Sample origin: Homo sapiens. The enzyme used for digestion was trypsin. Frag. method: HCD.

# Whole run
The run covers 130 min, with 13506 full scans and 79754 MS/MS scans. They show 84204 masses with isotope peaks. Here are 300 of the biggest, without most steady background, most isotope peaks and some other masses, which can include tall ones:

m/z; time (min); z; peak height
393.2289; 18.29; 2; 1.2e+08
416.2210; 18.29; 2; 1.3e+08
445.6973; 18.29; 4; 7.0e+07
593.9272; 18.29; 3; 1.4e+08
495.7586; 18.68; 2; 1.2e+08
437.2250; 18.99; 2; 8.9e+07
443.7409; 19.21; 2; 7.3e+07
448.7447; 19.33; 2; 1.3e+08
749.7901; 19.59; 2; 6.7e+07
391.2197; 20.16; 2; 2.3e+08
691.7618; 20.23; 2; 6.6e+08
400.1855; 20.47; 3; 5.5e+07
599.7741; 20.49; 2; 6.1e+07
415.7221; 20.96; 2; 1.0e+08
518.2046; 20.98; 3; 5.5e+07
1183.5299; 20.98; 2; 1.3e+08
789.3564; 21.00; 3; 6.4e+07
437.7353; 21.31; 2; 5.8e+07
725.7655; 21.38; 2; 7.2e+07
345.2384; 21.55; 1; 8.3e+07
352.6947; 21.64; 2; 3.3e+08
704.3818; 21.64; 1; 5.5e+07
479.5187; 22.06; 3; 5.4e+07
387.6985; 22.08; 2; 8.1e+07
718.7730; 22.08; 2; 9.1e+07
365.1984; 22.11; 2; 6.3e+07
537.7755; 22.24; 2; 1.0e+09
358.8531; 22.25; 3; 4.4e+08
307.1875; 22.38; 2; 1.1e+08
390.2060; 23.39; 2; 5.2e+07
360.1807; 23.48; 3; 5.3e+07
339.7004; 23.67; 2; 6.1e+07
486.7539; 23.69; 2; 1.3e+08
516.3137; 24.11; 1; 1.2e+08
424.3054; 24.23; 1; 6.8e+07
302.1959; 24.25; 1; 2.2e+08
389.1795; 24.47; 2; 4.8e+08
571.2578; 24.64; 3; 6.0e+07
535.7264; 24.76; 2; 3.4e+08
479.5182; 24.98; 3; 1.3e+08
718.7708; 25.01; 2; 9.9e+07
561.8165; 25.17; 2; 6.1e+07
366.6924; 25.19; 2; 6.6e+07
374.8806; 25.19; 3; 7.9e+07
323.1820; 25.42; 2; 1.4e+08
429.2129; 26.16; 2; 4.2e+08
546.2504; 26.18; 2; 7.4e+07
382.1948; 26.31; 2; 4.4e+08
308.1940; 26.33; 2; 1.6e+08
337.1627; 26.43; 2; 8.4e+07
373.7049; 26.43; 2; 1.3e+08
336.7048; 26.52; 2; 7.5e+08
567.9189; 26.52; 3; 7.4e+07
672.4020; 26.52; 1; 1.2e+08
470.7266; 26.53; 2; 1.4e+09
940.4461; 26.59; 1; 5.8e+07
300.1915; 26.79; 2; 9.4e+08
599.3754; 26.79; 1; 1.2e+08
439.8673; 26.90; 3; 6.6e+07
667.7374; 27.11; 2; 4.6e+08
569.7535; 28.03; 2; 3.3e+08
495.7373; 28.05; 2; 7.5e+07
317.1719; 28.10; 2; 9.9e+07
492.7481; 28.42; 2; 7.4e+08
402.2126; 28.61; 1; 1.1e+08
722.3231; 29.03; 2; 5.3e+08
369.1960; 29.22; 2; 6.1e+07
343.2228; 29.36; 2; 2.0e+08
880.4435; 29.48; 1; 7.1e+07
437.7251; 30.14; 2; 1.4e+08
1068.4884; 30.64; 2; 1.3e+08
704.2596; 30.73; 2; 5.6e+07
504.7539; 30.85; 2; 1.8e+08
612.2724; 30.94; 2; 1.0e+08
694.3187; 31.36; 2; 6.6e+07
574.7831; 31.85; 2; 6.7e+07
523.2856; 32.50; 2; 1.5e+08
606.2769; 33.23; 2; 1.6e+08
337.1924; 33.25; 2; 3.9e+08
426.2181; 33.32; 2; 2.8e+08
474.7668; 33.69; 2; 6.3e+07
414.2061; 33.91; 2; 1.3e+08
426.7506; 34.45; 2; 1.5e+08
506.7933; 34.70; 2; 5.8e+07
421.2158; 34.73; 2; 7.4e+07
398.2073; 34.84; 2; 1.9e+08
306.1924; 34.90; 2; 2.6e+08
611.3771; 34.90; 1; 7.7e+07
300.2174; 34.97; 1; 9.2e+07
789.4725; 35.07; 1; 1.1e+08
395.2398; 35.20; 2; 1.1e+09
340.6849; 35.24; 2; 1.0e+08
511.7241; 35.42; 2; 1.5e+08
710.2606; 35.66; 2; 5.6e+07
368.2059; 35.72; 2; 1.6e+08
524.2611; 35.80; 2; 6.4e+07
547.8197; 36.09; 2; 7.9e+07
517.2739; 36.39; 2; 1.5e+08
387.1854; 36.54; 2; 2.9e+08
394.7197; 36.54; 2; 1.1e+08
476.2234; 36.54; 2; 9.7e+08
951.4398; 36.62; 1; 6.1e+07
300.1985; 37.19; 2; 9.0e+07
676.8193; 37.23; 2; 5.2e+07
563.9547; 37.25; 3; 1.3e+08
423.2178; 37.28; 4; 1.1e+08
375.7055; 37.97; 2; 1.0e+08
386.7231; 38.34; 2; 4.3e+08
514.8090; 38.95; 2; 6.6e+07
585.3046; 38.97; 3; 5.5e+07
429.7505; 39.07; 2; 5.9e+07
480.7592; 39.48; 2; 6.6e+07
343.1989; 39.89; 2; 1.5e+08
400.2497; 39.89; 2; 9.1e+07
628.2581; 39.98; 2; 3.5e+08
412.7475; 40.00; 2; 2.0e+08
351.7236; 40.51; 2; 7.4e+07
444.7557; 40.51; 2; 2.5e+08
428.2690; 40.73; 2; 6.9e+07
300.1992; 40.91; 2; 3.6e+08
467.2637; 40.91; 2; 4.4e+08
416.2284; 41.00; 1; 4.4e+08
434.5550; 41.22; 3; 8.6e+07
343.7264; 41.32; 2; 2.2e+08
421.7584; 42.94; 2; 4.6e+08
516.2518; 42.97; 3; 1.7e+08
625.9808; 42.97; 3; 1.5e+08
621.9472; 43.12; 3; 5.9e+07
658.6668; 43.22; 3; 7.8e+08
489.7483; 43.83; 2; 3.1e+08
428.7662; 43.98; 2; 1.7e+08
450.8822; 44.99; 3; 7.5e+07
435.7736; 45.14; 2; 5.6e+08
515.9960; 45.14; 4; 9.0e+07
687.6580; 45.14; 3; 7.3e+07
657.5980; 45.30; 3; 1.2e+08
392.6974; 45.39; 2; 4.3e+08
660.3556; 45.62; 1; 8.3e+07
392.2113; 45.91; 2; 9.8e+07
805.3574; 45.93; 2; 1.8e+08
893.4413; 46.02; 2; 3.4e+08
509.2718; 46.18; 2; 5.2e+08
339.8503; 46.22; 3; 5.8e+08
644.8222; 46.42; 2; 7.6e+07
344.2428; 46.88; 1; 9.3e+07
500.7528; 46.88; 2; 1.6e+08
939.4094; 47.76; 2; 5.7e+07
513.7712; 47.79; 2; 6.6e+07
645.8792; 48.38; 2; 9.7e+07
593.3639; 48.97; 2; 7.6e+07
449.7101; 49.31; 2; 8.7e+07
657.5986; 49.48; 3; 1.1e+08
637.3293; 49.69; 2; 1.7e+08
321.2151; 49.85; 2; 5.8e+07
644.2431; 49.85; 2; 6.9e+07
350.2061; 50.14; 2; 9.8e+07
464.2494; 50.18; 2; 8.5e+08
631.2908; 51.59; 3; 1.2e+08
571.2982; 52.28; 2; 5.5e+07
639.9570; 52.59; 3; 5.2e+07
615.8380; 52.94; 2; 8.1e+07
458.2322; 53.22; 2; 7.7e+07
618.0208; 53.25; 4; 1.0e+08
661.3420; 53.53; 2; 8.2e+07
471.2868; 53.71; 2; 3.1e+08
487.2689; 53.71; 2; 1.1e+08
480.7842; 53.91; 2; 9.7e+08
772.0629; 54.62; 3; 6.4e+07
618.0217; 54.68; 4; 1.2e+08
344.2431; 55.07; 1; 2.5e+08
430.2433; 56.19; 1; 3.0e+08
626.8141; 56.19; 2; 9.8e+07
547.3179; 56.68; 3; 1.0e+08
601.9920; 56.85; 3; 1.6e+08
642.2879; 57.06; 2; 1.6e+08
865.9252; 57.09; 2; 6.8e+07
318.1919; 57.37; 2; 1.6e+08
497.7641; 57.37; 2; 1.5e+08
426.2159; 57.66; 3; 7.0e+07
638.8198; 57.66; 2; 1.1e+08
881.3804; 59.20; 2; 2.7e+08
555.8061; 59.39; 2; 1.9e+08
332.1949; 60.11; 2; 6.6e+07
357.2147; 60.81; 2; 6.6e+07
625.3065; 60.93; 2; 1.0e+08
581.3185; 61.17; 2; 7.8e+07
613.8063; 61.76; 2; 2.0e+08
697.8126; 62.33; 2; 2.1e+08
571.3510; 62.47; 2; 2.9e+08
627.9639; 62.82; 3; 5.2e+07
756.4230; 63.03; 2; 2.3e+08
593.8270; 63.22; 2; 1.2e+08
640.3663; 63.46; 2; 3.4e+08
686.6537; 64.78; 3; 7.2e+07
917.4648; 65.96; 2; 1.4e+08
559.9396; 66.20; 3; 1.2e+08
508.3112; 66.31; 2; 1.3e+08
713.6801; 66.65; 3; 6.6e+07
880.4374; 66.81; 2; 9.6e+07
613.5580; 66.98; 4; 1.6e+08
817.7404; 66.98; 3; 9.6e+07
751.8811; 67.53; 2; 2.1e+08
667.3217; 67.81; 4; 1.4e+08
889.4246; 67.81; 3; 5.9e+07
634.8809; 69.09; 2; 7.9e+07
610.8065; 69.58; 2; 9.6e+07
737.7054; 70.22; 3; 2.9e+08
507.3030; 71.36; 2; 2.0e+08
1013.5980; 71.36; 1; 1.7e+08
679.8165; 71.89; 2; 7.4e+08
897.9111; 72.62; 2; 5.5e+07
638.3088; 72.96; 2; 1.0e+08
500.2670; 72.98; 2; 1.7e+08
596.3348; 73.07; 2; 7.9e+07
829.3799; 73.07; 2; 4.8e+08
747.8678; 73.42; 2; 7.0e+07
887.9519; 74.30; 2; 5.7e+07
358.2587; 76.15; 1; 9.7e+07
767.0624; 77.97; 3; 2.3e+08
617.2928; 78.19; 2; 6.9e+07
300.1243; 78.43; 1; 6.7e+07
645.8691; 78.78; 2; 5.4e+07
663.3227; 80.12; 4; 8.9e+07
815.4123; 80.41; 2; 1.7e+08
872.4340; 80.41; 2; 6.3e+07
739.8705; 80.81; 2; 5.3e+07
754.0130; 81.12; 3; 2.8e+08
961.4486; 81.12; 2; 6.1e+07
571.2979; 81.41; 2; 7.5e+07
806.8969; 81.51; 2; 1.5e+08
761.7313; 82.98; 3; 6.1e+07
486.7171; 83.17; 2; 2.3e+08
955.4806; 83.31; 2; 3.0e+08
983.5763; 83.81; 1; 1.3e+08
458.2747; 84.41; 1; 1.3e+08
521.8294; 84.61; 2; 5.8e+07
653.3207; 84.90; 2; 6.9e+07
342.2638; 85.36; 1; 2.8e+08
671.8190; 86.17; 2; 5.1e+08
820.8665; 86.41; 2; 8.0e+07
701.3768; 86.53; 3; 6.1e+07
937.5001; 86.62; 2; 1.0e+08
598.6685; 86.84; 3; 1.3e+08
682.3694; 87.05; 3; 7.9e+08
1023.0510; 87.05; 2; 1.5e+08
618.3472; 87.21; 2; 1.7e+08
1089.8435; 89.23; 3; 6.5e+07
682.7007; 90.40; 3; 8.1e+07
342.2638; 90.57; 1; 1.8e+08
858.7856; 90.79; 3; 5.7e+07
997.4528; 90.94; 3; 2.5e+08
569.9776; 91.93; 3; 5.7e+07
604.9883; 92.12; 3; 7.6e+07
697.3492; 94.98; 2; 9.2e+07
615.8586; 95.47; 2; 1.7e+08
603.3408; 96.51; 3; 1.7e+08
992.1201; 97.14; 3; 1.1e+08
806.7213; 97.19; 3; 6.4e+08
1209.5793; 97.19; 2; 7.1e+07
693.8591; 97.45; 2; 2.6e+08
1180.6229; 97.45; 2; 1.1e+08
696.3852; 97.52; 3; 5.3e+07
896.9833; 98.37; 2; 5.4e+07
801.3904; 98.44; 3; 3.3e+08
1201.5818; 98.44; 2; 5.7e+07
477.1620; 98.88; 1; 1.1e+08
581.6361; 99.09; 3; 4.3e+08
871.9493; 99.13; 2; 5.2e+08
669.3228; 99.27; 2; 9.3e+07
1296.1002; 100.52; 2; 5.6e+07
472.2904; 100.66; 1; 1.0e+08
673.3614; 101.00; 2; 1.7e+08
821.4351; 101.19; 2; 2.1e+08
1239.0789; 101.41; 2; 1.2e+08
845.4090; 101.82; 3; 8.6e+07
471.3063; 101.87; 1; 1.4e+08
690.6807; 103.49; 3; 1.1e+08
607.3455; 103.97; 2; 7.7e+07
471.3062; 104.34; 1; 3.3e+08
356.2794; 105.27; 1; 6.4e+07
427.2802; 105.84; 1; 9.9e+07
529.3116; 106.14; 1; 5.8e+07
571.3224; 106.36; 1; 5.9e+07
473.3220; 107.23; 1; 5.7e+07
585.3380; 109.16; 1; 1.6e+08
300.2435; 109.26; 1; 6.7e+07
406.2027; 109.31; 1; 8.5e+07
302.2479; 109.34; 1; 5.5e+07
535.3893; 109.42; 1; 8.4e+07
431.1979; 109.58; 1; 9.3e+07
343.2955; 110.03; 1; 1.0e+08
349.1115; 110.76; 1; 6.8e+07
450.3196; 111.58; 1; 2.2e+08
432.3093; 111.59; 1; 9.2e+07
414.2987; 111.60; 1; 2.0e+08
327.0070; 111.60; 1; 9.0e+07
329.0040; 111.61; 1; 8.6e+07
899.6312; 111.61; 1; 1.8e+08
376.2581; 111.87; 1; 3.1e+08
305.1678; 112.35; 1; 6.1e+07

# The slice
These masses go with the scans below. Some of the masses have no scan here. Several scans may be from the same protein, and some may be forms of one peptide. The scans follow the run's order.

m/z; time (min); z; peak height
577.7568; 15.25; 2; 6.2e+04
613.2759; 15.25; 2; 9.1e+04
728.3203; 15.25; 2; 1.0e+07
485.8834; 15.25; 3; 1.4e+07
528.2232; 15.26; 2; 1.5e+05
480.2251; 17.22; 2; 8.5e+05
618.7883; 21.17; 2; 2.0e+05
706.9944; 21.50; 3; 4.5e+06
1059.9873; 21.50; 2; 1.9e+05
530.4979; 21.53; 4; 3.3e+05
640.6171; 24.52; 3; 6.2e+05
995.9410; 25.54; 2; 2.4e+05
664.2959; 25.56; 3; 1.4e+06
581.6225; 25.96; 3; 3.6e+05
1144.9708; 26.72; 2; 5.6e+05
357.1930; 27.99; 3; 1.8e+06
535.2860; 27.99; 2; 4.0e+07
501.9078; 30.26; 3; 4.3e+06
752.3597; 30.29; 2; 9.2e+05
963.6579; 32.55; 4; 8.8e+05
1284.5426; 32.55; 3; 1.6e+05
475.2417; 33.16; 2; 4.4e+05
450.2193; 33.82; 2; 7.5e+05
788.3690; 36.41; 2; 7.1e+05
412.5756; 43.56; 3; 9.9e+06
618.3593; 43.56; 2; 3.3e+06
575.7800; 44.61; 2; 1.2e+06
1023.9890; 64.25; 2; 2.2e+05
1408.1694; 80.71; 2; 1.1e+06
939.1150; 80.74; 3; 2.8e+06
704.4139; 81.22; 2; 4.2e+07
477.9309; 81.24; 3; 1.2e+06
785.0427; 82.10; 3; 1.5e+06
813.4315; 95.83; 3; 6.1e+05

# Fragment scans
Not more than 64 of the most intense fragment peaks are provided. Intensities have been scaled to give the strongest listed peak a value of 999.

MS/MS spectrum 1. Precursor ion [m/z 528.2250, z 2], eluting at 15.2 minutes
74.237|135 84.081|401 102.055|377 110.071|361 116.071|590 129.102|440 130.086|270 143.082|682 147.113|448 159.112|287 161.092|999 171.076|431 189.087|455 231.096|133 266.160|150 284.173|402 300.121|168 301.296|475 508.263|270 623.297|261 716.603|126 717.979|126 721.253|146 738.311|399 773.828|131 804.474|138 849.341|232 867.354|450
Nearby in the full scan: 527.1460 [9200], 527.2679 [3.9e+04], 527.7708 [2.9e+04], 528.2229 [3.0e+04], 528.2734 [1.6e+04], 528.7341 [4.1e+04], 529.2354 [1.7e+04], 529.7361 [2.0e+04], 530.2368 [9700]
Best candidate: STEDDSHHK (confident)
Protein: SPARC-like protein 1 (SPARCL1, Q14515)
Interpreted peaks:
161.092,a2
189.087,b2
867.354,y7
147.113,y1
129.102,y1-H2O
171.076,b2-H2O
284.173,y2
84.081,imm(K-NH3)
738.311,y6
102.055,imm(E)
110.071,imm(H)
130.086,y1-NH3
508.263,y4
623.297,y5
849.341,y7-H2O
300.121,b3-H2O
266.160,y2-H2O
231.096,int. TE

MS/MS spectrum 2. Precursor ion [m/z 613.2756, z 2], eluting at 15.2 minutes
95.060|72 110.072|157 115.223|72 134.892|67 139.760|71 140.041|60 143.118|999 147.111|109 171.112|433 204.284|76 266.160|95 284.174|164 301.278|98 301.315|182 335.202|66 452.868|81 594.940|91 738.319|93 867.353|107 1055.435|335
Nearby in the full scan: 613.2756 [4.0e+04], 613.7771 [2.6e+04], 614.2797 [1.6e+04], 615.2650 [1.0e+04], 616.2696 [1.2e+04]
Against scan 1, the neutral mass is about 170.10 Da heavier. The two peak together, so the shorter may have broken off the longer in the ion source. Shared peaks include scan 1's y1, y2, y6 and y7.
Best candidate: AVSTEDDSHHK (confident)
Protein: SPARC-like protein 1 (SPARCL1, Q14515)
Interpreted peaks:
143.118,a2
171.112,b2
1055.435,y9
284.174,y2
110.072,imm(H)
147.111,y1
867.353,y7
266.160,y2-H2O
738.319,y6

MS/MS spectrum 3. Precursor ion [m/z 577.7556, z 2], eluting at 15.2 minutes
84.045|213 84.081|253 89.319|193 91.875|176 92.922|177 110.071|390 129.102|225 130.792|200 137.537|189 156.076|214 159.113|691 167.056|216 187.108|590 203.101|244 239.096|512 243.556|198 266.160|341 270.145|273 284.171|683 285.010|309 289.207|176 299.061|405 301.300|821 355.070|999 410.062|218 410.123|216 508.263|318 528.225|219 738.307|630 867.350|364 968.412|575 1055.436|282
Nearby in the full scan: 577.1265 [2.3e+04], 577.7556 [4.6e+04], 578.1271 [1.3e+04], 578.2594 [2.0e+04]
Against scan 2, the neutral mass is about 71.04 Da lighter. The two peak together, so the shorter may have broken off the longer in the ion source. Shared peaks include scan 2's y2, y6, y7 and y9.
Best candidate: VSTEDDSHHK (confident)
Protein: SPARC-like protein 1 (SPARCL1, Q14515)
Interpreted peaks:
159.113,a2
284.171,y2
738.307,y6
187.108,b2
968.412,y8
110.071,imm(H)
867.350,y7
266.160,y2-H2O
508.263,y4
1055.436,y9
270.145,b3-H2O
84.081,imm(K-NH3)
129.102,y1-H2O
528.225,y9(2+)
84.045,imm(E-H2O)

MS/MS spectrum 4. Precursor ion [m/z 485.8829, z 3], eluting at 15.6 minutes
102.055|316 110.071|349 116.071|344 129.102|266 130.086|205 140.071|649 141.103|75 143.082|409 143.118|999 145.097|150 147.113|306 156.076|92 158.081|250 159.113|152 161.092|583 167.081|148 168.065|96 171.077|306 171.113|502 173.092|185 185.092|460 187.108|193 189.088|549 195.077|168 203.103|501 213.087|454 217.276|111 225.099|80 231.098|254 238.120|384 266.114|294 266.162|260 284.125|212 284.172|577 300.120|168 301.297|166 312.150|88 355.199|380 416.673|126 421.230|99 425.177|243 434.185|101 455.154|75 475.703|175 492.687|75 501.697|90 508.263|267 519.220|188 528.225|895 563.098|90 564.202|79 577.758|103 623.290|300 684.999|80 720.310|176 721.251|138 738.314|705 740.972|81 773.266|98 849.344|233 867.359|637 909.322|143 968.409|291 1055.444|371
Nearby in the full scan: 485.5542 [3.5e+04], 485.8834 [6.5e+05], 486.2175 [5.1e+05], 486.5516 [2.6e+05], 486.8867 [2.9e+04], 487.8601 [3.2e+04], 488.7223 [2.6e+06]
Against scan 2, the neutral mass is about 230.09 Da heavier. The two peak together, so the shorter may have broken off the longer in the ion source. Shared peaks include scan 2's y1, y2, y6, y7 and y9.
Best candidate: ETAVSTEDDSHHK (confident)
Protein: SPARC-like protein 1 (SPARCL1, Q14515)
Interpreted peaks:
143.118,int. AV-CO
528.225,y9(2+)
738.314,y6
867.359,y7
161.092,int. ST-CO
284.172,y2
189.088,int. ST
171.113,int. AV
203.103,a2
213.087,b2-H2O
1055.444,y9
110.071,imm(H)
102.055,a1
171.077,int. ST-H2O
147.113,y1
623.290,y5
968.409,y8
508.263,y4
129.102,y1-H2O
266.162,y2-H2O
231.098,b2
425.177,y7-H2O(2+)
849.344,y7-H2O
284.125,b3-H2O
130.086,y1-NH3
187.108,int. VS
519.220,y9-H2O(2+)
173.092,int. TA
720.310,y6-H2O
475.703,y8-H2O(2+)
159.113,int. VS-CO
145.097,int. TA-CO
577.758,y10(2+)
434.185,y7(2+)
421.230,y3
312.150,y5(2+)
225.099,int. SH
455.154,int. DDSH

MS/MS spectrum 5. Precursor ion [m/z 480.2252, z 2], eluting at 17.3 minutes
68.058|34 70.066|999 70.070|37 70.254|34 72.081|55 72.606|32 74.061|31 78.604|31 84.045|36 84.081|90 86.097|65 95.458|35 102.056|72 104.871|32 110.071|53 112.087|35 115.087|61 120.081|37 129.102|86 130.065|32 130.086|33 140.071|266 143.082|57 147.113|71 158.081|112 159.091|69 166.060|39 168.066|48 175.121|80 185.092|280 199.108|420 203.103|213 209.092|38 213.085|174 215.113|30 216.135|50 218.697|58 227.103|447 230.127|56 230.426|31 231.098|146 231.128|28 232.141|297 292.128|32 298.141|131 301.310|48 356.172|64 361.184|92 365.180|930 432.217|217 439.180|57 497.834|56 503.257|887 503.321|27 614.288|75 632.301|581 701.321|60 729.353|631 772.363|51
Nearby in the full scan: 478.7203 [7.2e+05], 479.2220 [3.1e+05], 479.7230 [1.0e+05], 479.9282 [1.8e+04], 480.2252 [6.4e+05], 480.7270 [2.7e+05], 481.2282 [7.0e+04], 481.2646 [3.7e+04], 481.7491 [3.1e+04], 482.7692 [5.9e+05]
Best candidate: ETPEAAEGR (confident)
Protein: Putative transmembrane protein INAFM1 (INAFM1, C9JVW0)
Interpreted peaks:
70.066,imm(P)
365.180,y7(2+)
503.257,y5
729.353,y7
632.301,y6
227.103,int. PE
199.108,int. TP
232.141,y2
432.217,y4
203.103,a2
213.085,b2-H2O
231.098,b2
298.141,int. PEA
361.184,y3
175.121,y1
614.288,y6-H2O
102.056,a1
356.172,y7-H2O(2+)
115.087,int. AA-CO
439.180,b4-H2O
143.082,int. AA
209.092,int. PE-H2O
84.045,imm(E-H2O)
112.087,imm(R-NH3)
74.061,imm(T)
215.113,y2-NH3

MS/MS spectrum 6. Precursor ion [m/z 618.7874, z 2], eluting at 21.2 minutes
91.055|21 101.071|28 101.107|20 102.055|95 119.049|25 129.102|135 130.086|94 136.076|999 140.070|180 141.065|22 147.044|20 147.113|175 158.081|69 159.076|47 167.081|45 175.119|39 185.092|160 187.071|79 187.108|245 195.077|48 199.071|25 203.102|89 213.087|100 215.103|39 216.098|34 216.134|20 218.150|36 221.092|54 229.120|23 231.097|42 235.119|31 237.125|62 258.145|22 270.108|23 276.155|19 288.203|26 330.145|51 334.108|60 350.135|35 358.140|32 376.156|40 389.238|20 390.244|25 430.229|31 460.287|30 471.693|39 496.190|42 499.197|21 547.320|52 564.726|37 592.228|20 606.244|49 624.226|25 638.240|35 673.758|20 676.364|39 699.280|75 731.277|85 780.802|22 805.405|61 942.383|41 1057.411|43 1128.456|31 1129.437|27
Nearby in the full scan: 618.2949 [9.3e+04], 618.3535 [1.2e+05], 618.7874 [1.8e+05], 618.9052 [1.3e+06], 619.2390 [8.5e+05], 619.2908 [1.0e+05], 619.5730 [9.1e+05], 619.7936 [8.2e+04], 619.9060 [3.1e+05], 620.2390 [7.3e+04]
Best candidate: ESSQEQ[Deamidated]SSVVR (leaning)
Protein: Kallikrein-6 (KLK6, Q92876), if the peptide is right
Interpreted peaks:
102.055,a1
805.405,y7
547.320,y5
676.364,y6
175.119,y1
460.287,y4
101.071,imm(Q)
199.071,b2-H2O

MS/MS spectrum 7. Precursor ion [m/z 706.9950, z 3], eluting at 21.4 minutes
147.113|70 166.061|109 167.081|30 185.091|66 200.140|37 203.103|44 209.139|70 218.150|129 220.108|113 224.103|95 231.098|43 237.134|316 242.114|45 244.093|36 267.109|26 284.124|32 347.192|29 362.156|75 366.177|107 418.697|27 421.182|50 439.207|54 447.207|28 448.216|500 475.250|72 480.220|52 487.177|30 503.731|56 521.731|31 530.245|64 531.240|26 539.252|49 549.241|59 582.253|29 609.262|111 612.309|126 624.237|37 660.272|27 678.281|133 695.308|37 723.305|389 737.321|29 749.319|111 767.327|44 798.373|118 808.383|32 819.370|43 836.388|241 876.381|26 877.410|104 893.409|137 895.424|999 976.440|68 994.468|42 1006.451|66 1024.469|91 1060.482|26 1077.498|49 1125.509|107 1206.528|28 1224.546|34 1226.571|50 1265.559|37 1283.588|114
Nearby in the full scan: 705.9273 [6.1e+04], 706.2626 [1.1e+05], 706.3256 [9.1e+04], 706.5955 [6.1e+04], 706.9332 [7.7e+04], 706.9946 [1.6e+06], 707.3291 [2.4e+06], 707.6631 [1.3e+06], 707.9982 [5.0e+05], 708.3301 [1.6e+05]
Best candidate: VHENENIGTTEPGEHQEAK (confident)
Protein: SPARC-like protein 1 (SPARCL1, Q14515)
Interpreted peaks:
895.424,y8
448.216,y8(2+)
723.305,b6
237.134,b2
836.388,b7
893.409,b8
678.281,int. PGEHQE
218.150,y2
612.309,y5
798.373,y7
1283.588,y12
609.262,b5
366.177,b3
1125.509,y10
877.410,y16(2+)
1024.469,y9
362.156,b6(2+)
475.250,y4
147.113,y1
209.139,a2
976.440,b9-H2O
185.091,int. TT-H2O
1006.451,y9-H2O
549.241,int. PGEHQ
503.731,y9-H2O(2+)
439.207,y8-H2O(2+)
480.220,b4
1226.571,y11
421.182,int. PGEH
1077.498,b10-H2O
539.252,b10-H2O(2+)
203.103,int. TT
231.098,int. TE
819.370,b7-NH3
695.308,a6
200.140,y2-H2O
244.093,int. EN
1224.546,b11
284.124,int. EPG
487.177,int. ENEN
347.192,y3
447.207,b8(2+)
1206.528,b11-H2O
418.697,b7(2+)
267.109,int. HE
876.381,b8-NH3

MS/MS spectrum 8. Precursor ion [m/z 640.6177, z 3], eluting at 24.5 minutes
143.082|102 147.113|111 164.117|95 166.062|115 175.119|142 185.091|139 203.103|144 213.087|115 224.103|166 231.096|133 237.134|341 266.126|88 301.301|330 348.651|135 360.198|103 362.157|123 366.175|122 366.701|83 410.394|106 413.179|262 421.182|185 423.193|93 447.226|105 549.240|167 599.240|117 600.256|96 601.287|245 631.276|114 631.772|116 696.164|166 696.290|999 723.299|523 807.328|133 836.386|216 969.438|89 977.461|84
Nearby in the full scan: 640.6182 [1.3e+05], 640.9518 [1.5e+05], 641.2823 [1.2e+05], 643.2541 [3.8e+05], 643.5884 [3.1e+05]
Relative to scan 7, the neutral mass is about 199.13 Da lighter. Recurring here: that scan's b2, b3, b6, b6(2+) and b7. Moved by the same mass, divided by the ion's charge: scan 7's y5 to 413.179 (y3 here), y7 to 599.240 (y5 here), y8 to 696.290 (y6 here), y8(2+) to 348.651 (y6(2+) here).
Best candidate: VHENENIGTTEPGEHQE (fairly confident)
Protein: SPARC-like protein 1 (SPARCL1, Q14515)
Interpreted peaks:
696.290,y6
723.299,b6
237.134,b2
413.179,y3
836.386,b7
421.182,int. PGEH
549.240,int. PGEHQ
203.103,int. TT
185.091,int. TT-H2O
348.651,y6(2+)
807.328,y7-H2O
231.096,int. TE
362.157,b6(2+)
366.175,b3
599.240,y5
213.087,int. TE-H2O
266.126,int. HQ

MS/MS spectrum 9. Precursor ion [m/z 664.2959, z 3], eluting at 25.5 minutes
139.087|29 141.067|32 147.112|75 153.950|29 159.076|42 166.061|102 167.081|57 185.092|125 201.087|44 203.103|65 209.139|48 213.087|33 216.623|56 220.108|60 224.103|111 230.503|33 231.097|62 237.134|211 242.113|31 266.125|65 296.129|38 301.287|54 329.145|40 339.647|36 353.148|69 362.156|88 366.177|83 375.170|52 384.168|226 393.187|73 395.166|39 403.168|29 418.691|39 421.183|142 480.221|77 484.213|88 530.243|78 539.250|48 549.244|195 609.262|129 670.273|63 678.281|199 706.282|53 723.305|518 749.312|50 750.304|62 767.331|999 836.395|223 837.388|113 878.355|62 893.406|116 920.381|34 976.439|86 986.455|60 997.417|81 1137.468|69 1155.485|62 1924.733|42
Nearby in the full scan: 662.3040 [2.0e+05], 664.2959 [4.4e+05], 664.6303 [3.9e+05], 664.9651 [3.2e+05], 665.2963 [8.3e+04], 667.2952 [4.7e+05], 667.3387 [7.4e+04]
Compared with scan 8, this peptide measures about 71.03 Da heavier. Recurring here: that scan's b2, b3, b6, b6(2+) and b7. Shifted by that mass, divided by the ion's charge: that scan's y3 to 484.213 (y4 here), y5 to 670.273 (y6 here), y6 to 767.331 (y7 here), y6(2+) to 384.168 (y7(2+) here).
Best candidate: VHENENIGTTEPGEHQEA (confident)
Protein: SPARC-like protein 1 (SPARCL1, Q14515)
Interpreted peaks:
767.331,y7
723.305,b6
384.168,y7(2+)
836.395,b7
237.134,b2
678.281,int. PGEHQE
549.244,int. PGEHQ
421.183,int. PGEH
609.262,b5
185.092,int. TT-H2O
893.406,b8
362.156,b6(2+)
484.213,y4
976.439,b9-H2O
366.177,b3
997.417,y9
480.221,b4
1137.468,y11-H2O
353.148,b6-H2O(2+)
266.125,int. HQ
203.103,int. TT
670.273,y6
750.304,y7-NH3
1155.485,y11
878.355,y8-H2O
231.097,int. TE
706.282,b6-NH3
749.312,y7-H2O
209.139,a2
539.250,b10-H2O(2+)
201.087,y2-H2O
159.076,int. GT
329.145,y3-H2O
395.166,int. EHQ
296.129,b5-H2O(2+)
213.087,int. TE-H2O
141.067,int. GT-H2O

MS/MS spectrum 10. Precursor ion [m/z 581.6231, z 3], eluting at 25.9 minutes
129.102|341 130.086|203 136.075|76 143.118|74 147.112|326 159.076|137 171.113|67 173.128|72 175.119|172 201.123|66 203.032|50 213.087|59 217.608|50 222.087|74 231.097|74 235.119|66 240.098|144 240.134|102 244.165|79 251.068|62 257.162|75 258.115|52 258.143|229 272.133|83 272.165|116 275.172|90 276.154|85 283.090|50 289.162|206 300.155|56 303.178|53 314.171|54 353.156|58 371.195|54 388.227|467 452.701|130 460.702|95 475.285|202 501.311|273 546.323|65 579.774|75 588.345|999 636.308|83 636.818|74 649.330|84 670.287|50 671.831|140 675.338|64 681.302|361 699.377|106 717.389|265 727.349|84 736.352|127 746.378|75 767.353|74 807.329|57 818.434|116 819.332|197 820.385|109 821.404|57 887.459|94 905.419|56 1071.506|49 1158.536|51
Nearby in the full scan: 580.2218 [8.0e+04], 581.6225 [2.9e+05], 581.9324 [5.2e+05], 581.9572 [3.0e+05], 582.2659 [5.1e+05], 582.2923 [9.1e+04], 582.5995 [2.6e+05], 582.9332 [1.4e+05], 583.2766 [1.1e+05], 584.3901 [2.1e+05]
Best candidate: TGLEAISNHK[Carbamidomethyl]ETEEK (tentative); TGLEAISNH[Carbamidomethyl]KETEEK (doubtful); TGLEAISNHKETE[Carbamidomethyl]EK (doubtful); TGLEAISNHKE[Carbamidomethyl]TEEK (doubtful)
The doubt is over which residue is modified.
Protein: SPARC-like protein 1 (SPARCL1, Q14515), if the peptide is right
Interpreted peaks (first sequence):
129.102,y1-H2O
147.112,y1
258.143,y2-H2O
130.086,y1-NH3
671.831,y11(2+)
159.076,b2
736.352,y12(2+)
276.154,y2
727.349,y12-H2O(2+)
636.308,y10(2+)
244.165,a3
579.774,y9(2+)
821.404,y14(2+)
300.155,int. GLE
314.171,int. LEA
1158.536,y9
1071.506,y8

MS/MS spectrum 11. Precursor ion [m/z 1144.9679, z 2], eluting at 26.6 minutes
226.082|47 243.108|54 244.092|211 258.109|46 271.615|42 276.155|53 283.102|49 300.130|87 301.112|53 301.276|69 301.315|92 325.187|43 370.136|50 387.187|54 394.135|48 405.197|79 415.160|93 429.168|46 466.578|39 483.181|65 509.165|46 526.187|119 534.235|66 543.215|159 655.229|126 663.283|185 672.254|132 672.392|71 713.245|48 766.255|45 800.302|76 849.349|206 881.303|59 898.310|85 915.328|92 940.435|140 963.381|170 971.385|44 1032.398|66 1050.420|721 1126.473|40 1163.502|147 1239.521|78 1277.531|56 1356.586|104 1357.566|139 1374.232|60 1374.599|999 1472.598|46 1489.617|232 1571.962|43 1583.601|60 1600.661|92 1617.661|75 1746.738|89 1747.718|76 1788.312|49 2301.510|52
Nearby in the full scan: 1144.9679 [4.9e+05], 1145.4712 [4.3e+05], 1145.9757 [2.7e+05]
Best candidate: DQGNQEQDPNISNGEEEEEK (confident)
Protein: SPARC-like protein 1 (SPARCL1, Q14515)
Interpreted peaks:
1374.599,y12
1050.420,y9
1489.617,y13
244.092,b2
849.349,y7
663.283,y5
963.381,y8
543.215,b5
1163.502,y10
1357.566,y12-NH3
672.254,b6
655.229,b6-NH3
526.187,b5-NH3
1356.586,y12-H2O
415.160,b4
915.328,b8
1600.661,y14-NH3
1746.738,y15
300.130,int. QGN
898.310,b8-NH3
405.197,y3
1239.521,b11
800.302,b7
1617.661,y14
534.235,y4
1032.398,y9-H2O
1277.531,y11
387.187,y3-H2O
243.108,int. NQ
301.112,b3
276.155,y2
283.102,b3-H2O
226.082,b2-H2O
258.109,int. QE
1472.598,y13-NH3
325.187,int. PNI

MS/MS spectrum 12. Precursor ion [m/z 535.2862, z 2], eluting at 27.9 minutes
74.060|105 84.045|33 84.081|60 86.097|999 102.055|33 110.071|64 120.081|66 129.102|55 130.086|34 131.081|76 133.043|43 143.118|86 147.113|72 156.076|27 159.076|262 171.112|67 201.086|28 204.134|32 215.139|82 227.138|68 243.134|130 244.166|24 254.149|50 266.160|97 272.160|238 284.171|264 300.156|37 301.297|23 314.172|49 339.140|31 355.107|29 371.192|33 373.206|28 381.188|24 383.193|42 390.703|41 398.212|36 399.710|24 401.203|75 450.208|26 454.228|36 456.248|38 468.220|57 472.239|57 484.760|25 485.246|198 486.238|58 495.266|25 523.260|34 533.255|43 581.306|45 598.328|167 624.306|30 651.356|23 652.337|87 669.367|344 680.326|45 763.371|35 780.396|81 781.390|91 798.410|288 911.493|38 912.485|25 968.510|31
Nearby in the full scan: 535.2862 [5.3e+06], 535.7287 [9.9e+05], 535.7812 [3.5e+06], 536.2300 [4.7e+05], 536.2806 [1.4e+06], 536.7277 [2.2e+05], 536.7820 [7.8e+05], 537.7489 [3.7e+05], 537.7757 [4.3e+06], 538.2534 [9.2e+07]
Best candidate: TGLEAISNHK (confident)
Protein: SPARC-like protein 1 (SPARCL1, Q14515)
Interpreted peaks:
86.097,imm(L/I)
669.367,y6
798.410,y7
284.171,y2
159.076,b2
272.160,b3
485.246,y4
598.328,y5
243.134,int. LE
74.060,a1
266.160,y2-H2O
781.390,y7-NH3
652.337,y6-NH3
143.118,int. GL-CO
215.139,int. LE-CO
780.396,y7-H2O
131.081,a2
401.203,b4
147.113,y1
171.112,int. GL
110.071,imm(H)
84.081,imm(K-NH3)
472.239,b5
468.220,y4-NH3
129.102,y1-H2O
254.149,b3-H2O
314.172,int. LEA
581.306,y5-NH3
383.193,b4-H2O
390.703,y7-H2O(2+)
456.248,y8(2+)
911.493,y8
300.156,int. GLE
454.228,b5-H2O
398.212,y3
130.086,y1-NH3
102.055,imm(E)
371.192,int. GLEA
84.045,imm(E-H2O)
339.140,int. SNH
968.510,y9
373.206,a4
201.086,int. EA
484.760,y9(2+)
399.710,y7(2+)
381.188,y3-NH3
244.166,a3
651.356,y6-H2O

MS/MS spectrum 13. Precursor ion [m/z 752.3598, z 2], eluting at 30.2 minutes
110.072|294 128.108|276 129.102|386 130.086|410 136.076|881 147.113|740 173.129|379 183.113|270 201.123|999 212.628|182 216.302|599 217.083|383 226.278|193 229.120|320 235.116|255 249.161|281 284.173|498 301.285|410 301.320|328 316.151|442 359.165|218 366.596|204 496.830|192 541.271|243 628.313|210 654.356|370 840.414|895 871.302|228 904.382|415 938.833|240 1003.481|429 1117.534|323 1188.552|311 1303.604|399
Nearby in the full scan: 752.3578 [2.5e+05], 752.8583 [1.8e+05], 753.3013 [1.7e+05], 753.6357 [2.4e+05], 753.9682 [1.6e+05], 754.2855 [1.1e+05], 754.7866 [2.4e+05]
Best candidate: VTDANYGELQEHK (confident)
Protein: V-set and transmembrane domain-containing protein 2A (VSTM2A, Q8TAG5)
Interpreted peaks:
201.123,b2
840.414,y7
136.076,imm(Y)
147.113,y1
284.173,y2
316.151,b3
1003.481,y8
130.086,y1-NH3
1303.604,y11
129.102,y1-H2O
217.083,int. TD
173.129,a2
654.356,y5
1117.534,y9
1188.552,y10
110.072,imm(H)
183.113,b2-H2O
541.271,y4

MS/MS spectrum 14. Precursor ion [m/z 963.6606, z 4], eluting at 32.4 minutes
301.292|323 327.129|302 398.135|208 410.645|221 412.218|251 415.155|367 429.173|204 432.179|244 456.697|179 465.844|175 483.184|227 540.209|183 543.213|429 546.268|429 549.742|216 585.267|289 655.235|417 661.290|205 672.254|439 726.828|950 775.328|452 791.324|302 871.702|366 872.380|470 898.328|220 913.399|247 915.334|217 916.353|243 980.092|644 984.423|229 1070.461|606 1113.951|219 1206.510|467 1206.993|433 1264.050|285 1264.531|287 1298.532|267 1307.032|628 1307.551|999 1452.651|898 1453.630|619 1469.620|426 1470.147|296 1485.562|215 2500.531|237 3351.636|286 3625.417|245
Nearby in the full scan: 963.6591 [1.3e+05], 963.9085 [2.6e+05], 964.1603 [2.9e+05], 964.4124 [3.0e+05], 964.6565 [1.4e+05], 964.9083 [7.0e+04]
Relative to scan 11, the neutral mass is about 1562.69 Da heavier. Shared peaks include scan 11's b4, b5, b6 and b8.
Best candidate: DQGNQEQDPNISNGEEEEEKEPGEVGTHNDNQER (fairly confident)
Protein: SPARC-like protein 1 (SPARCL1, Q14515)
Interpreted peaks:
726.828,y13(2+)
1452.651,y13
1307.032,y23(2+)
1070.461,y9
1206.510,y21(2+)
775.328,y6
672.254,b6
546.268,y4
543.213,b5
655.235,b6-NH3
415.155,b4
871.702,y23(3+)
327.129,int. DPN
585.267,y10(2+)
1298.532,y23-NH3(2+)
412.218,int. PNIS
984.423,y17(2+)
898.328,b8-NH3
915.334,b8
398.135,b4-NH3
661.290,y5
429.173,int. GNQE
456.697,y7(2+)

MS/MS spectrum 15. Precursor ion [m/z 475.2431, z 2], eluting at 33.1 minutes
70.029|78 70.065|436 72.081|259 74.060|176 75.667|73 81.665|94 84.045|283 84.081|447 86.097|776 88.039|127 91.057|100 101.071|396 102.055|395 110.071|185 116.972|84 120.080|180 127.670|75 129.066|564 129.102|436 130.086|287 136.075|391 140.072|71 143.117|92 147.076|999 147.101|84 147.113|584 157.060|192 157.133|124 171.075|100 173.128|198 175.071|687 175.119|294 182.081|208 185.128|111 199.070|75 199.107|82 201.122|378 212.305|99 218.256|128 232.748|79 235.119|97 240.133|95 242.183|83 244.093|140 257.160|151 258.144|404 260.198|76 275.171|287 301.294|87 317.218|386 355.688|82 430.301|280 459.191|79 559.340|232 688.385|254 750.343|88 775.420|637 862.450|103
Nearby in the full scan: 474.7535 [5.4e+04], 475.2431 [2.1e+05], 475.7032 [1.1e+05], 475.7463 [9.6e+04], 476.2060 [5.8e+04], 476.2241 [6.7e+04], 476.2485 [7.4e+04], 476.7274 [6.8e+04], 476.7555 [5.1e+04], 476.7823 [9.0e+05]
Best candidate: SSSQ[Deamidated]ELGLK (confident)
Protein: SPARC-like protein 1 (SPARCL1, Q14515)
Interpreted peaks:
147.076,a2
86.097,imm(L/I)
175.071,b2
775.420,y7
147.113,y1
84.081,imm(K-NH3)
129.102,y1-H2O
102.055,imm(E)
317.218,y3
130.086,y1-NH3
84.045,imm(E-H2O)
430.301,y4
688.385,y6
559.340,y5
157.060,b2-H2O
244.093,b3-H2O
862.450,y8
242.183,y2-H2O
260.198,y2

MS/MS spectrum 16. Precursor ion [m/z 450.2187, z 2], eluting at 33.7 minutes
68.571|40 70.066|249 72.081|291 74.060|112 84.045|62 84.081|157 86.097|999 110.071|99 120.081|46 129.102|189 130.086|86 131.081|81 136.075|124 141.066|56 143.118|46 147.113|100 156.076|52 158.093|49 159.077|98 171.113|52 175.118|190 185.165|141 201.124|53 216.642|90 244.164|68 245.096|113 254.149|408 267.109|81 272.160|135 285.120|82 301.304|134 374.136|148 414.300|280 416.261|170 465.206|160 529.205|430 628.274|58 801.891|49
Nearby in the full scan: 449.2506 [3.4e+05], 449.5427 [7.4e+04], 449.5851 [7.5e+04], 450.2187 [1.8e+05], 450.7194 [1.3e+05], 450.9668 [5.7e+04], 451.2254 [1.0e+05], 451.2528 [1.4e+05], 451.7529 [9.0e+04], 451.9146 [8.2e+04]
Best candidate: ASLVPM[Oxidation]EH (fairly confident); ASLVP[Oxidation]MEH (doubtful)
The doubt is over which residue is modified.
Protein: SPARC-like protein 1 (SPARCL1, Q14515)
Interpreted peaks (first sequence):
86.097,imm(L/I)
529.205,y4
254.149,b3-H2O
72.081,imm(V)
70.066,imm(P)
465.206,y4-CH4SO
374.136,int. PM[Oxidation]E
272.160,b3
245.096,int. PM[Oxidation]
110.071,imm(H)
159.077,b2
285.120,y2
267.109,y2-H2O
131.081,a2
244.164,a3
84.045,imm(E-H2O)
628.274,y5
141.066,b2-H2O
201.124,int. SL
156.076,y1

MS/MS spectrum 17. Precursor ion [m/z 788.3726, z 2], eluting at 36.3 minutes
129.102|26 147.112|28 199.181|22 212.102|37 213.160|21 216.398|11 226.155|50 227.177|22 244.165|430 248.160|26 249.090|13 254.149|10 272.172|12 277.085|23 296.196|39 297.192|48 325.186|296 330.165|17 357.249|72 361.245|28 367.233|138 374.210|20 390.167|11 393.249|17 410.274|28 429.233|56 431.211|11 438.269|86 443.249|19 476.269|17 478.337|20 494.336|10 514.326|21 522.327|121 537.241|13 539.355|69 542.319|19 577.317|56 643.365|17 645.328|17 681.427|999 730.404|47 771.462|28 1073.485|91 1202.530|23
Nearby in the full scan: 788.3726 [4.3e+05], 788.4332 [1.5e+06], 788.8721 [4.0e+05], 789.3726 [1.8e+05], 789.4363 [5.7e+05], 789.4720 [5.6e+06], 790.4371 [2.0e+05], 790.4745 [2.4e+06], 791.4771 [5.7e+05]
Best candidate: LLM[Oxidation]EPTDDGNTTPR (tentative)
Protein: SPARC-like protein 1 (SPARCL1, Q14515), if the peptide is right
Interpreted peaks:
1073.485,y10
1202.530,y11
227.177,b2
199.181,a2
374.210,b3
645.328,y6
537.241,y10(2+)
272.172,y2

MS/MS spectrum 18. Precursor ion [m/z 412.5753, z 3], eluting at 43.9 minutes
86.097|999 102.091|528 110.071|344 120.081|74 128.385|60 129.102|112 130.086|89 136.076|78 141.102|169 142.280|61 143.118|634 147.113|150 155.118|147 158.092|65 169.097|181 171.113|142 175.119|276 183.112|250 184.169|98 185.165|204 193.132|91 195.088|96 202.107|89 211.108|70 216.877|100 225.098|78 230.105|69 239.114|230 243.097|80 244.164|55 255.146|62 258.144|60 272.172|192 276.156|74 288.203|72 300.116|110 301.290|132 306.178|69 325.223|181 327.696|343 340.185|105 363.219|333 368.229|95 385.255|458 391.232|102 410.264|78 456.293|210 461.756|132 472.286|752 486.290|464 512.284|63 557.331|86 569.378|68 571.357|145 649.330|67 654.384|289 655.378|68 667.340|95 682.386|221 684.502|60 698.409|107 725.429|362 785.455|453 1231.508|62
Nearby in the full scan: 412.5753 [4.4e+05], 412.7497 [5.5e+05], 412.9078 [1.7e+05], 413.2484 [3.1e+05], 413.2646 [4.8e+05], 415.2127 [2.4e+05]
Best candidate: VLTHSELAPLR (confident)
Protein: SPARC-like protein 1 (SPARCL1, Q14515)
Interpreted peaks:
86.097,imm(L/I)
385.255,y3
785.455,y7
110.071,imm(H)
175.119,y1
456.293,y4
185.165,a2
461.756,y8(2+)
368.229,y3-NH3
667.340,b6
193.132,y3(2+)
288.203,y2
569.378,y5
649.330,b6-H2O
158.092,y1-NH3
512.284,y9(2+)

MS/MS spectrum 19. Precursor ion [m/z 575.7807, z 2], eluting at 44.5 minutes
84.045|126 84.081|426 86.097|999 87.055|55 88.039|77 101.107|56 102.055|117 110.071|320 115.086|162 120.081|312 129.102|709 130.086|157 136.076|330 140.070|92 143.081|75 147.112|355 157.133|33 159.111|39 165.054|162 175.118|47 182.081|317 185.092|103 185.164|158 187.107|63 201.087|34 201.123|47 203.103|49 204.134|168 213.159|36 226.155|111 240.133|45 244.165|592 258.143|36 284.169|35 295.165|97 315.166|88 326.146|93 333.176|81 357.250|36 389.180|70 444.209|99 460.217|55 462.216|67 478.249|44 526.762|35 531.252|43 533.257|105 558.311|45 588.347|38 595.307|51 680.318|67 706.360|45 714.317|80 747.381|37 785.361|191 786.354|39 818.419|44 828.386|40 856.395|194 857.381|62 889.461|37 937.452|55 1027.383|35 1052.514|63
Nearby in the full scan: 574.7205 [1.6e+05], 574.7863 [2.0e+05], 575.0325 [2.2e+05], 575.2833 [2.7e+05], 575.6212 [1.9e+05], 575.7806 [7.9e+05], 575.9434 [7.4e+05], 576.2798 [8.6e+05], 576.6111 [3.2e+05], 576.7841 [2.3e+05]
Best candidate: TSHPYQAALY (leaning)
Protein: Kallikrein-6 (KLK6, Q92876), if the peptide is right
Interpreted peaks:
86.097,imm(L/I)
136.076,imm(Y)
110.071,imm(H)
182.081,y1
856.395,b8
785.361,b7
84.045,imm(Q-NH3)
295.165,y2
326.146,b3
714.317,b6
389.180,int. PYQ
460.217,int. PYQA

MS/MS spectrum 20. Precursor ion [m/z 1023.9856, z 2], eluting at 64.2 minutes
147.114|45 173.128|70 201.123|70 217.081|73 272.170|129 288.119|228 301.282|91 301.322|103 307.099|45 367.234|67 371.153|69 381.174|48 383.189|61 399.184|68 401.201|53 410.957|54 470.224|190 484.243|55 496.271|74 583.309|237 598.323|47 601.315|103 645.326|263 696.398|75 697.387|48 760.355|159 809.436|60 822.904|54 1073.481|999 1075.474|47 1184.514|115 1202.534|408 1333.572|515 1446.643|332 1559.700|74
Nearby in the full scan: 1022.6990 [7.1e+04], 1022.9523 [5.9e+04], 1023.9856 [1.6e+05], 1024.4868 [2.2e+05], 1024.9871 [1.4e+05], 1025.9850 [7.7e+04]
Best candidate: TVSEALLMEPTDDGNTTPR (fairly confident)
Protein: SPARC-like protein 1 (SPARCL1, Q14515)
Interpreted peaks:
1073.481,y10
1333.572,y12
1202.534,y11
1446.643,y13
645.326,y6
583.309,b6-H2O
288.119,int. SEA
470.224,b5-H2O
760.355,y7
272.170,y2
1184.514,y11-H2O
601.315,b6
696.398,b7-H2O
217.081,int. SE
173.128,a2
201.123,b2
399.184,b4-H2O
401.201,int. SEAL

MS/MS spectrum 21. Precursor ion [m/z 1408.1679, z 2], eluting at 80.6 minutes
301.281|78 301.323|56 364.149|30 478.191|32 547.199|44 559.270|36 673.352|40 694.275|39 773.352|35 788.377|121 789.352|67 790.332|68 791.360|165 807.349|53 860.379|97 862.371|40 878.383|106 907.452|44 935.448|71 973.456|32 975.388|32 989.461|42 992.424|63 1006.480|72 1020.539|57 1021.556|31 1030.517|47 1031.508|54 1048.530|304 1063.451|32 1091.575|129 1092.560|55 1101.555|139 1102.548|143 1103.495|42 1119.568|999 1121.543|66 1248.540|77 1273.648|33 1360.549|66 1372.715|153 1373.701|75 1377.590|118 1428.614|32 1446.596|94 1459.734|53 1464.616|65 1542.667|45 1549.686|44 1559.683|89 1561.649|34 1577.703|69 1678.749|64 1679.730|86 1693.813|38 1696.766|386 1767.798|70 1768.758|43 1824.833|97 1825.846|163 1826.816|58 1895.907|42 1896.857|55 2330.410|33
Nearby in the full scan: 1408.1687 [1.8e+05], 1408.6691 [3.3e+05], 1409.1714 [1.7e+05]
Best candidate: KLSENTDFLAPGVSSFTDSNQQESIT (fairly confident)
Protein: SPARC-like protein 1 (SPARCL1, Q14515)
Interpreted peaks:
1119.568,b10
1696.766,y16
1048.530,b9
1372.715,b13
1102.548,b10-NH3
1101.555,b10-H2O
1091.575,a10
788.377,b7
1679.730,y16-NH3
935.448,b8
1767.798,y17
1678.749,y16-H2O
1020.539,a9
1031.508,b9-NH3
1459.734,b14
1030.517,b9-H2O
907.452,a8
673.352,b6
559.270,y5-H2O
1273.648,b12
478.191,int. NTDF
364.149,int. TDF

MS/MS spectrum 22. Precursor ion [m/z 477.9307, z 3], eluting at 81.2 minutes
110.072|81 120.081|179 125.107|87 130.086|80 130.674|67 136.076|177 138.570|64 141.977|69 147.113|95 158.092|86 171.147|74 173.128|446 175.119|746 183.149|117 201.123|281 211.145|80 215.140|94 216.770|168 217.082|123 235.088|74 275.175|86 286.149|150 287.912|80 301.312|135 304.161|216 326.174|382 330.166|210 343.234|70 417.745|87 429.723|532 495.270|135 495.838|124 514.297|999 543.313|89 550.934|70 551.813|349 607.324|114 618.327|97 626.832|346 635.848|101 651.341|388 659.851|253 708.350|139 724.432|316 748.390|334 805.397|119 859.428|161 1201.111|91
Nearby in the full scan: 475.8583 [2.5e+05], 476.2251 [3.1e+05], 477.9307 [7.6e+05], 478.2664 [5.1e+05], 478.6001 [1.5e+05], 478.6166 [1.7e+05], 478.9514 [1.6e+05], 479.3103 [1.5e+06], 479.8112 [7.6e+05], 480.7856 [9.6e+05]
Best candidate: no peptide assigned

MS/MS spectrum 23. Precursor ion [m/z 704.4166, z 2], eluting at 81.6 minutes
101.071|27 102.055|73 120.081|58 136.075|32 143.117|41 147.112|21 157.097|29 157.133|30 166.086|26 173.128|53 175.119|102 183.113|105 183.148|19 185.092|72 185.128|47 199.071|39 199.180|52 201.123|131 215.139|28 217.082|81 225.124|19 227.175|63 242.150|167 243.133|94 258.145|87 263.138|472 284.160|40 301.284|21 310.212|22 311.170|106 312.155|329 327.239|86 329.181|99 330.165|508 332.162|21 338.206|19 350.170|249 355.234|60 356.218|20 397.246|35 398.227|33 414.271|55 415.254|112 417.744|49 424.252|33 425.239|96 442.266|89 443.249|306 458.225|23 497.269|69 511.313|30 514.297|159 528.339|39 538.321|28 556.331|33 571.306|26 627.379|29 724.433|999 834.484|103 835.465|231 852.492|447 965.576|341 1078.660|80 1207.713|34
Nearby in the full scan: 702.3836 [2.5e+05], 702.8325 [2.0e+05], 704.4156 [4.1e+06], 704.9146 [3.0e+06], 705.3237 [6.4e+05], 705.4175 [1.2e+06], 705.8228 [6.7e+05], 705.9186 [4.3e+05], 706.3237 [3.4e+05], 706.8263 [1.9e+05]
Best candidate: LSELIQPLPLER (confident)
Protein: Kallikrein-6 (KLK6, Q92876)
Interpreted peaks:
724.433,y6
330.165,b3
852.492,y7
965.576,y8
312.155,b3-H2O
443.249,b4
835.465,y7-NH3
242.150,int. IQ
514.297,y4
201.123,b2
415.254,a4
183.113,b2-H2O
834.484,y7-H2O
175.119,y1
425.239,b4-H2O
243.133,int. EL
217.082,int. SE
1078.660,y9
102.055,imm(E)
497.269,y4-NH3
227.175,int. LI
355.234,int. LIQ
173.128,a2
199.180,int. LI-CO
417.744,y7-H2O(2+)
199.071,int. SE-H2O
528.339,a5
1207.713,y10
556.331,b5
627.379,y5
215.139,int. EL-CO
538.321,b5-H2O
101.071,imm(Q)
356.218,int. ELI
338.206,int. ELI-H2O
225.124,int. EL-H2O

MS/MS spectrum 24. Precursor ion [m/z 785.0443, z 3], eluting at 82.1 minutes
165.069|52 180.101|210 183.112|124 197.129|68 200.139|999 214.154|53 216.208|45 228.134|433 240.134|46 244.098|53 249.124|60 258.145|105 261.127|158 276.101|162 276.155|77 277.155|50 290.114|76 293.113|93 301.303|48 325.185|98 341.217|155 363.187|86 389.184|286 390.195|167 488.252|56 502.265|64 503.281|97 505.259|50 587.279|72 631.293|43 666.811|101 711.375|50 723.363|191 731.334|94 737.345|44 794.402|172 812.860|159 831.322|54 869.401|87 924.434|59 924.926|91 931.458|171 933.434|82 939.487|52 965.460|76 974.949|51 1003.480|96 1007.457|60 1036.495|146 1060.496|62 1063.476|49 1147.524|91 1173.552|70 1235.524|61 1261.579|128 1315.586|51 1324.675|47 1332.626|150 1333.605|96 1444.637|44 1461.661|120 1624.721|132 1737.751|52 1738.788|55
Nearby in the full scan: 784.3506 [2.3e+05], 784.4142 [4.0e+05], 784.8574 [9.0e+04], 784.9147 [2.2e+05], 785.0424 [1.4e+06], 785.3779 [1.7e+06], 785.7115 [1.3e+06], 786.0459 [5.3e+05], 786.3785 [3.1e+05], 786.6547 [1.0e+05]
Best candidate: NILM[Oxidation]QLYEANSEHAGYLNEK (confident)
Protein: SPARC-like protein 1 (SPARCL1, Q14515)
Interpreted peaks:
200.139,a2
228.134,b2
389.184,int. LM[Oxidation]Q
723.363,y6
794.402,y7
931.458,y8
390.195,y3
276.101,int. M[Oxidation]Q
812.860,y14(2+)
261.127,int. LM[Oxidation]
341.217,b3
1332.626,y12
1624.721,y14
1261.579,y11
1461.661,y13
258.145,y2-H2O
666.811,y12(2+)
503.281,y4
1003.480,b8-H2O
731.334,y13(2+)
293.113,int. YE
924.926,y16-NH3(2+)
1147.524,y10
869.401,y15(2+)
933.434,y16(2+)
276.155,y2
502.265,int. ILM[Oxidation]Q
1060.496,y9
924.434,y16-H2O(2+)
488.252,b4
1315.586,y12-NH3
277.155,int. LY
711.375,b6-H2O
1063.476,y18(2+)
1444.637,y13-NH3
631.293,y11(2+)

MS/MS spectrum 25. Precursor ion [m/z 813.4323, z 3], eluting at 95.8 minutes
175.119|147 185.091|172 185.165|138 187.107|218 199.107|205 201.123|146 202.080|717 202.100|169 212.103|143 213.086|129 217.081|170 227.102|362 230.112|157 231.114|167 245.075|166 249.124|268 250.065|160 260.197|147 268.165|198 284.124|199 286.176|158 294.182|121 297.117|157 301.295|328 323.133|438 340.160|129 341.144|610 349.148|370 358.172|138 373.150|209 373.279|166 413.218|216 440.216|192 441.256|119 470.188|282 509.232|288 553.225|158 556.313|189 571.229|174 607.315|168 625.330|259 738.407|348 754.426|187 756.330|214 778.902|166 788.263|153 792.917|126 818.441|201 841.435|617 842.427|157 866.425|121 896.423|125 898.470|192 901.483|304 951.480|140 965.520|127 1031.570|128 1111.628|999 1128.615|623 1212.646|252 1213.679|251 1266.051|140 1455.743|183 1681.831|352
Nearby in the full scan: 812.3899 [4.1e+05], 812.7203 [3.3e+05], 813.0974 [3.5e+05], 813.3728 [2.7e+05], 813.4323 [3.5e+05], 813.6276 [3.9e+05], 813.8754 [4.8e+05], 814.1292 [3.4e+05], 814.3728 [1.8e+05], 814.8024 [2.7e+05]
Best candidate: ESGVLVLREQTDAGRWAQVPAR (tentative)
Protein: Aryl hydrocarbon receptor repressor (AHRR, A9YTQ3), if the peptide is right
Interpreted peaks:
1111.628,b10
1212.646,b11
556.313,b10(2+)
1455.743,b14
217.081,b2
175.119,y1

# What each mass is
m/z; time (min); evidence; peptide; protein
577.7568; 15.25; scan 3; VSTEDDSHHK; SPARCL1
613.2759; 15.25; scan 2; AVSTEDDSHHK; SPARCL1
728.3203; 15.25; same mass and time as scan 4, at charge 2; ETAVSTEDDSHHK; SPARCL1
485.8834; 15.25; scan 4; ETAVSTEDDSHHK; SPARCL1
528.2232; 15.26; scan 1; STEDDSHHK; SPARCL1
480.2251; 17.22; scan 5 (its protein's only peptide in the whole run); ETPEAAEGR; INAFM1 (rests on one peptide)
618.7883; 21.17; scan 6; ESSQEQ[Deamidated]SSVVR (uncertain); KLK6, if the peptide is right
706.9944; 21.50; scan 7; VHENENIGTTEPGEHQEAK; SPARCL1
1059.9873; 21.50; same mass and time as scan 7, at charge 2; VHENENIGTTEPGEHQEAK; SPARCL1
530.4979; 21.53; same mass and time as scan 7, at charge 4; VHENENIGTTEPGEHQEAK; SPARCL1
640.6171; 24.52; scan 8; VHENENIGTTEPGEHQE; SPARCL1
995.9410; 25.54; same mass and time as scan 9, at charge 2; VHENENIGTTEPGEHQEA; SPARCL1
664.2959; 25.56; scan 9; VHENENIGTTEPGEHQEA; SPARCL1
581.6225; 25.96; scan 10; TGLEAISNHK[Carbamidomethyl]ETEEK (only a guess); SPARCL1, if the peptide is right
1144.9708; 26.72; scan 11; DQGNQEQDPNISNGEEEEEK; SPARCL1
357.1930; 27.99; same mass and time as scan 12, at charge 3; TGLEAISNHK; SPARCL1
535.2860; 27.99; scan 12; TGLEAISNHK; SPARCL1
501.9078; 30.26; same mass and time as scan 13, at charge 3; VTDANYGELQEHK; VSTM2A
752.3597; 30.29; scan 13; VTDANYGELQEHK; VSTM2A
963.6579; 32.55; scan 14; DQGNQEQDPNISNGEEEEEKEPGEVGTHNDNQER; SPARCL1
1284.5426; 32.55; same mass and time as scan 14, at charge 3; DQGNQEQDPNISNGEEEEEKEPGEVGTHNDNQER; SPARCL1
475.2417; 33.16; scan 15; SSSQ[Deamidated]ELGLK; SPARCL1
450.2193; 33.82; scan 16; ASLVPM[Oxidation]EH (site uncertain); SPARCL1
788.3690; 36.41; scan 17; LLM[Oxidation]EPTDDGNTTPR (uncertain); SPARCL1, if the peptide is right
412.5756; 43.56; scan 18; VLTHSELAPLR; SPARCL1
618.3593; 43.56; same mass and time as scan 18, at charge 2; VLTHSELAPLR; SPARCL1
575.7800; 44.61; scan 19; TSHPYQAALY (uncertain); KLK6, if the peptide is right
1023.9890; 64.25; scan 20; TVSEALLMEPTDDGNTTPR; SPARCL1
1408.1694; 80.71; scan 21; KLSENTDFLAPGVSSFTDSNQQESIT; SPARCL1
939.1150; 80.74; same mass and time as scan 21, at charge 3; KLSENTDFLAPGVSSFTDSNQQESIT; SPARCL1
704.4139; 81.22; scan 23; LSELIQPLPLER; KLK6
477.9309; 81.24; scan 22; not assigned; -
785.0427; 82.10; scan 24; NILM[Oxidation]QLYEANSEHAGYLNEK; SPARCL1
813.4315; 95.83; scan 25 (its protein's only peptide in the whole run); ESGVLVLREQTDAGRWAQVPAR (uncertain); AHRR, if the peptide is right (rests on one peptide)

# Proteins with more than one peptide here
- Scans 1, 2, 3, 4, 7, 8, 9, 11, 12, 14, 15, 16, 18, 20, 21 and 24: 16 peptides of SPARC-like protein 1 (SPARCL1, Q14515). These scans cover residues 55-67, 90-98, 133-158, 187-220, 300-309, 315-333, 390-408, 533-552 and 607-625 of its 664 residues. Scans 10 and 17 may belong here too.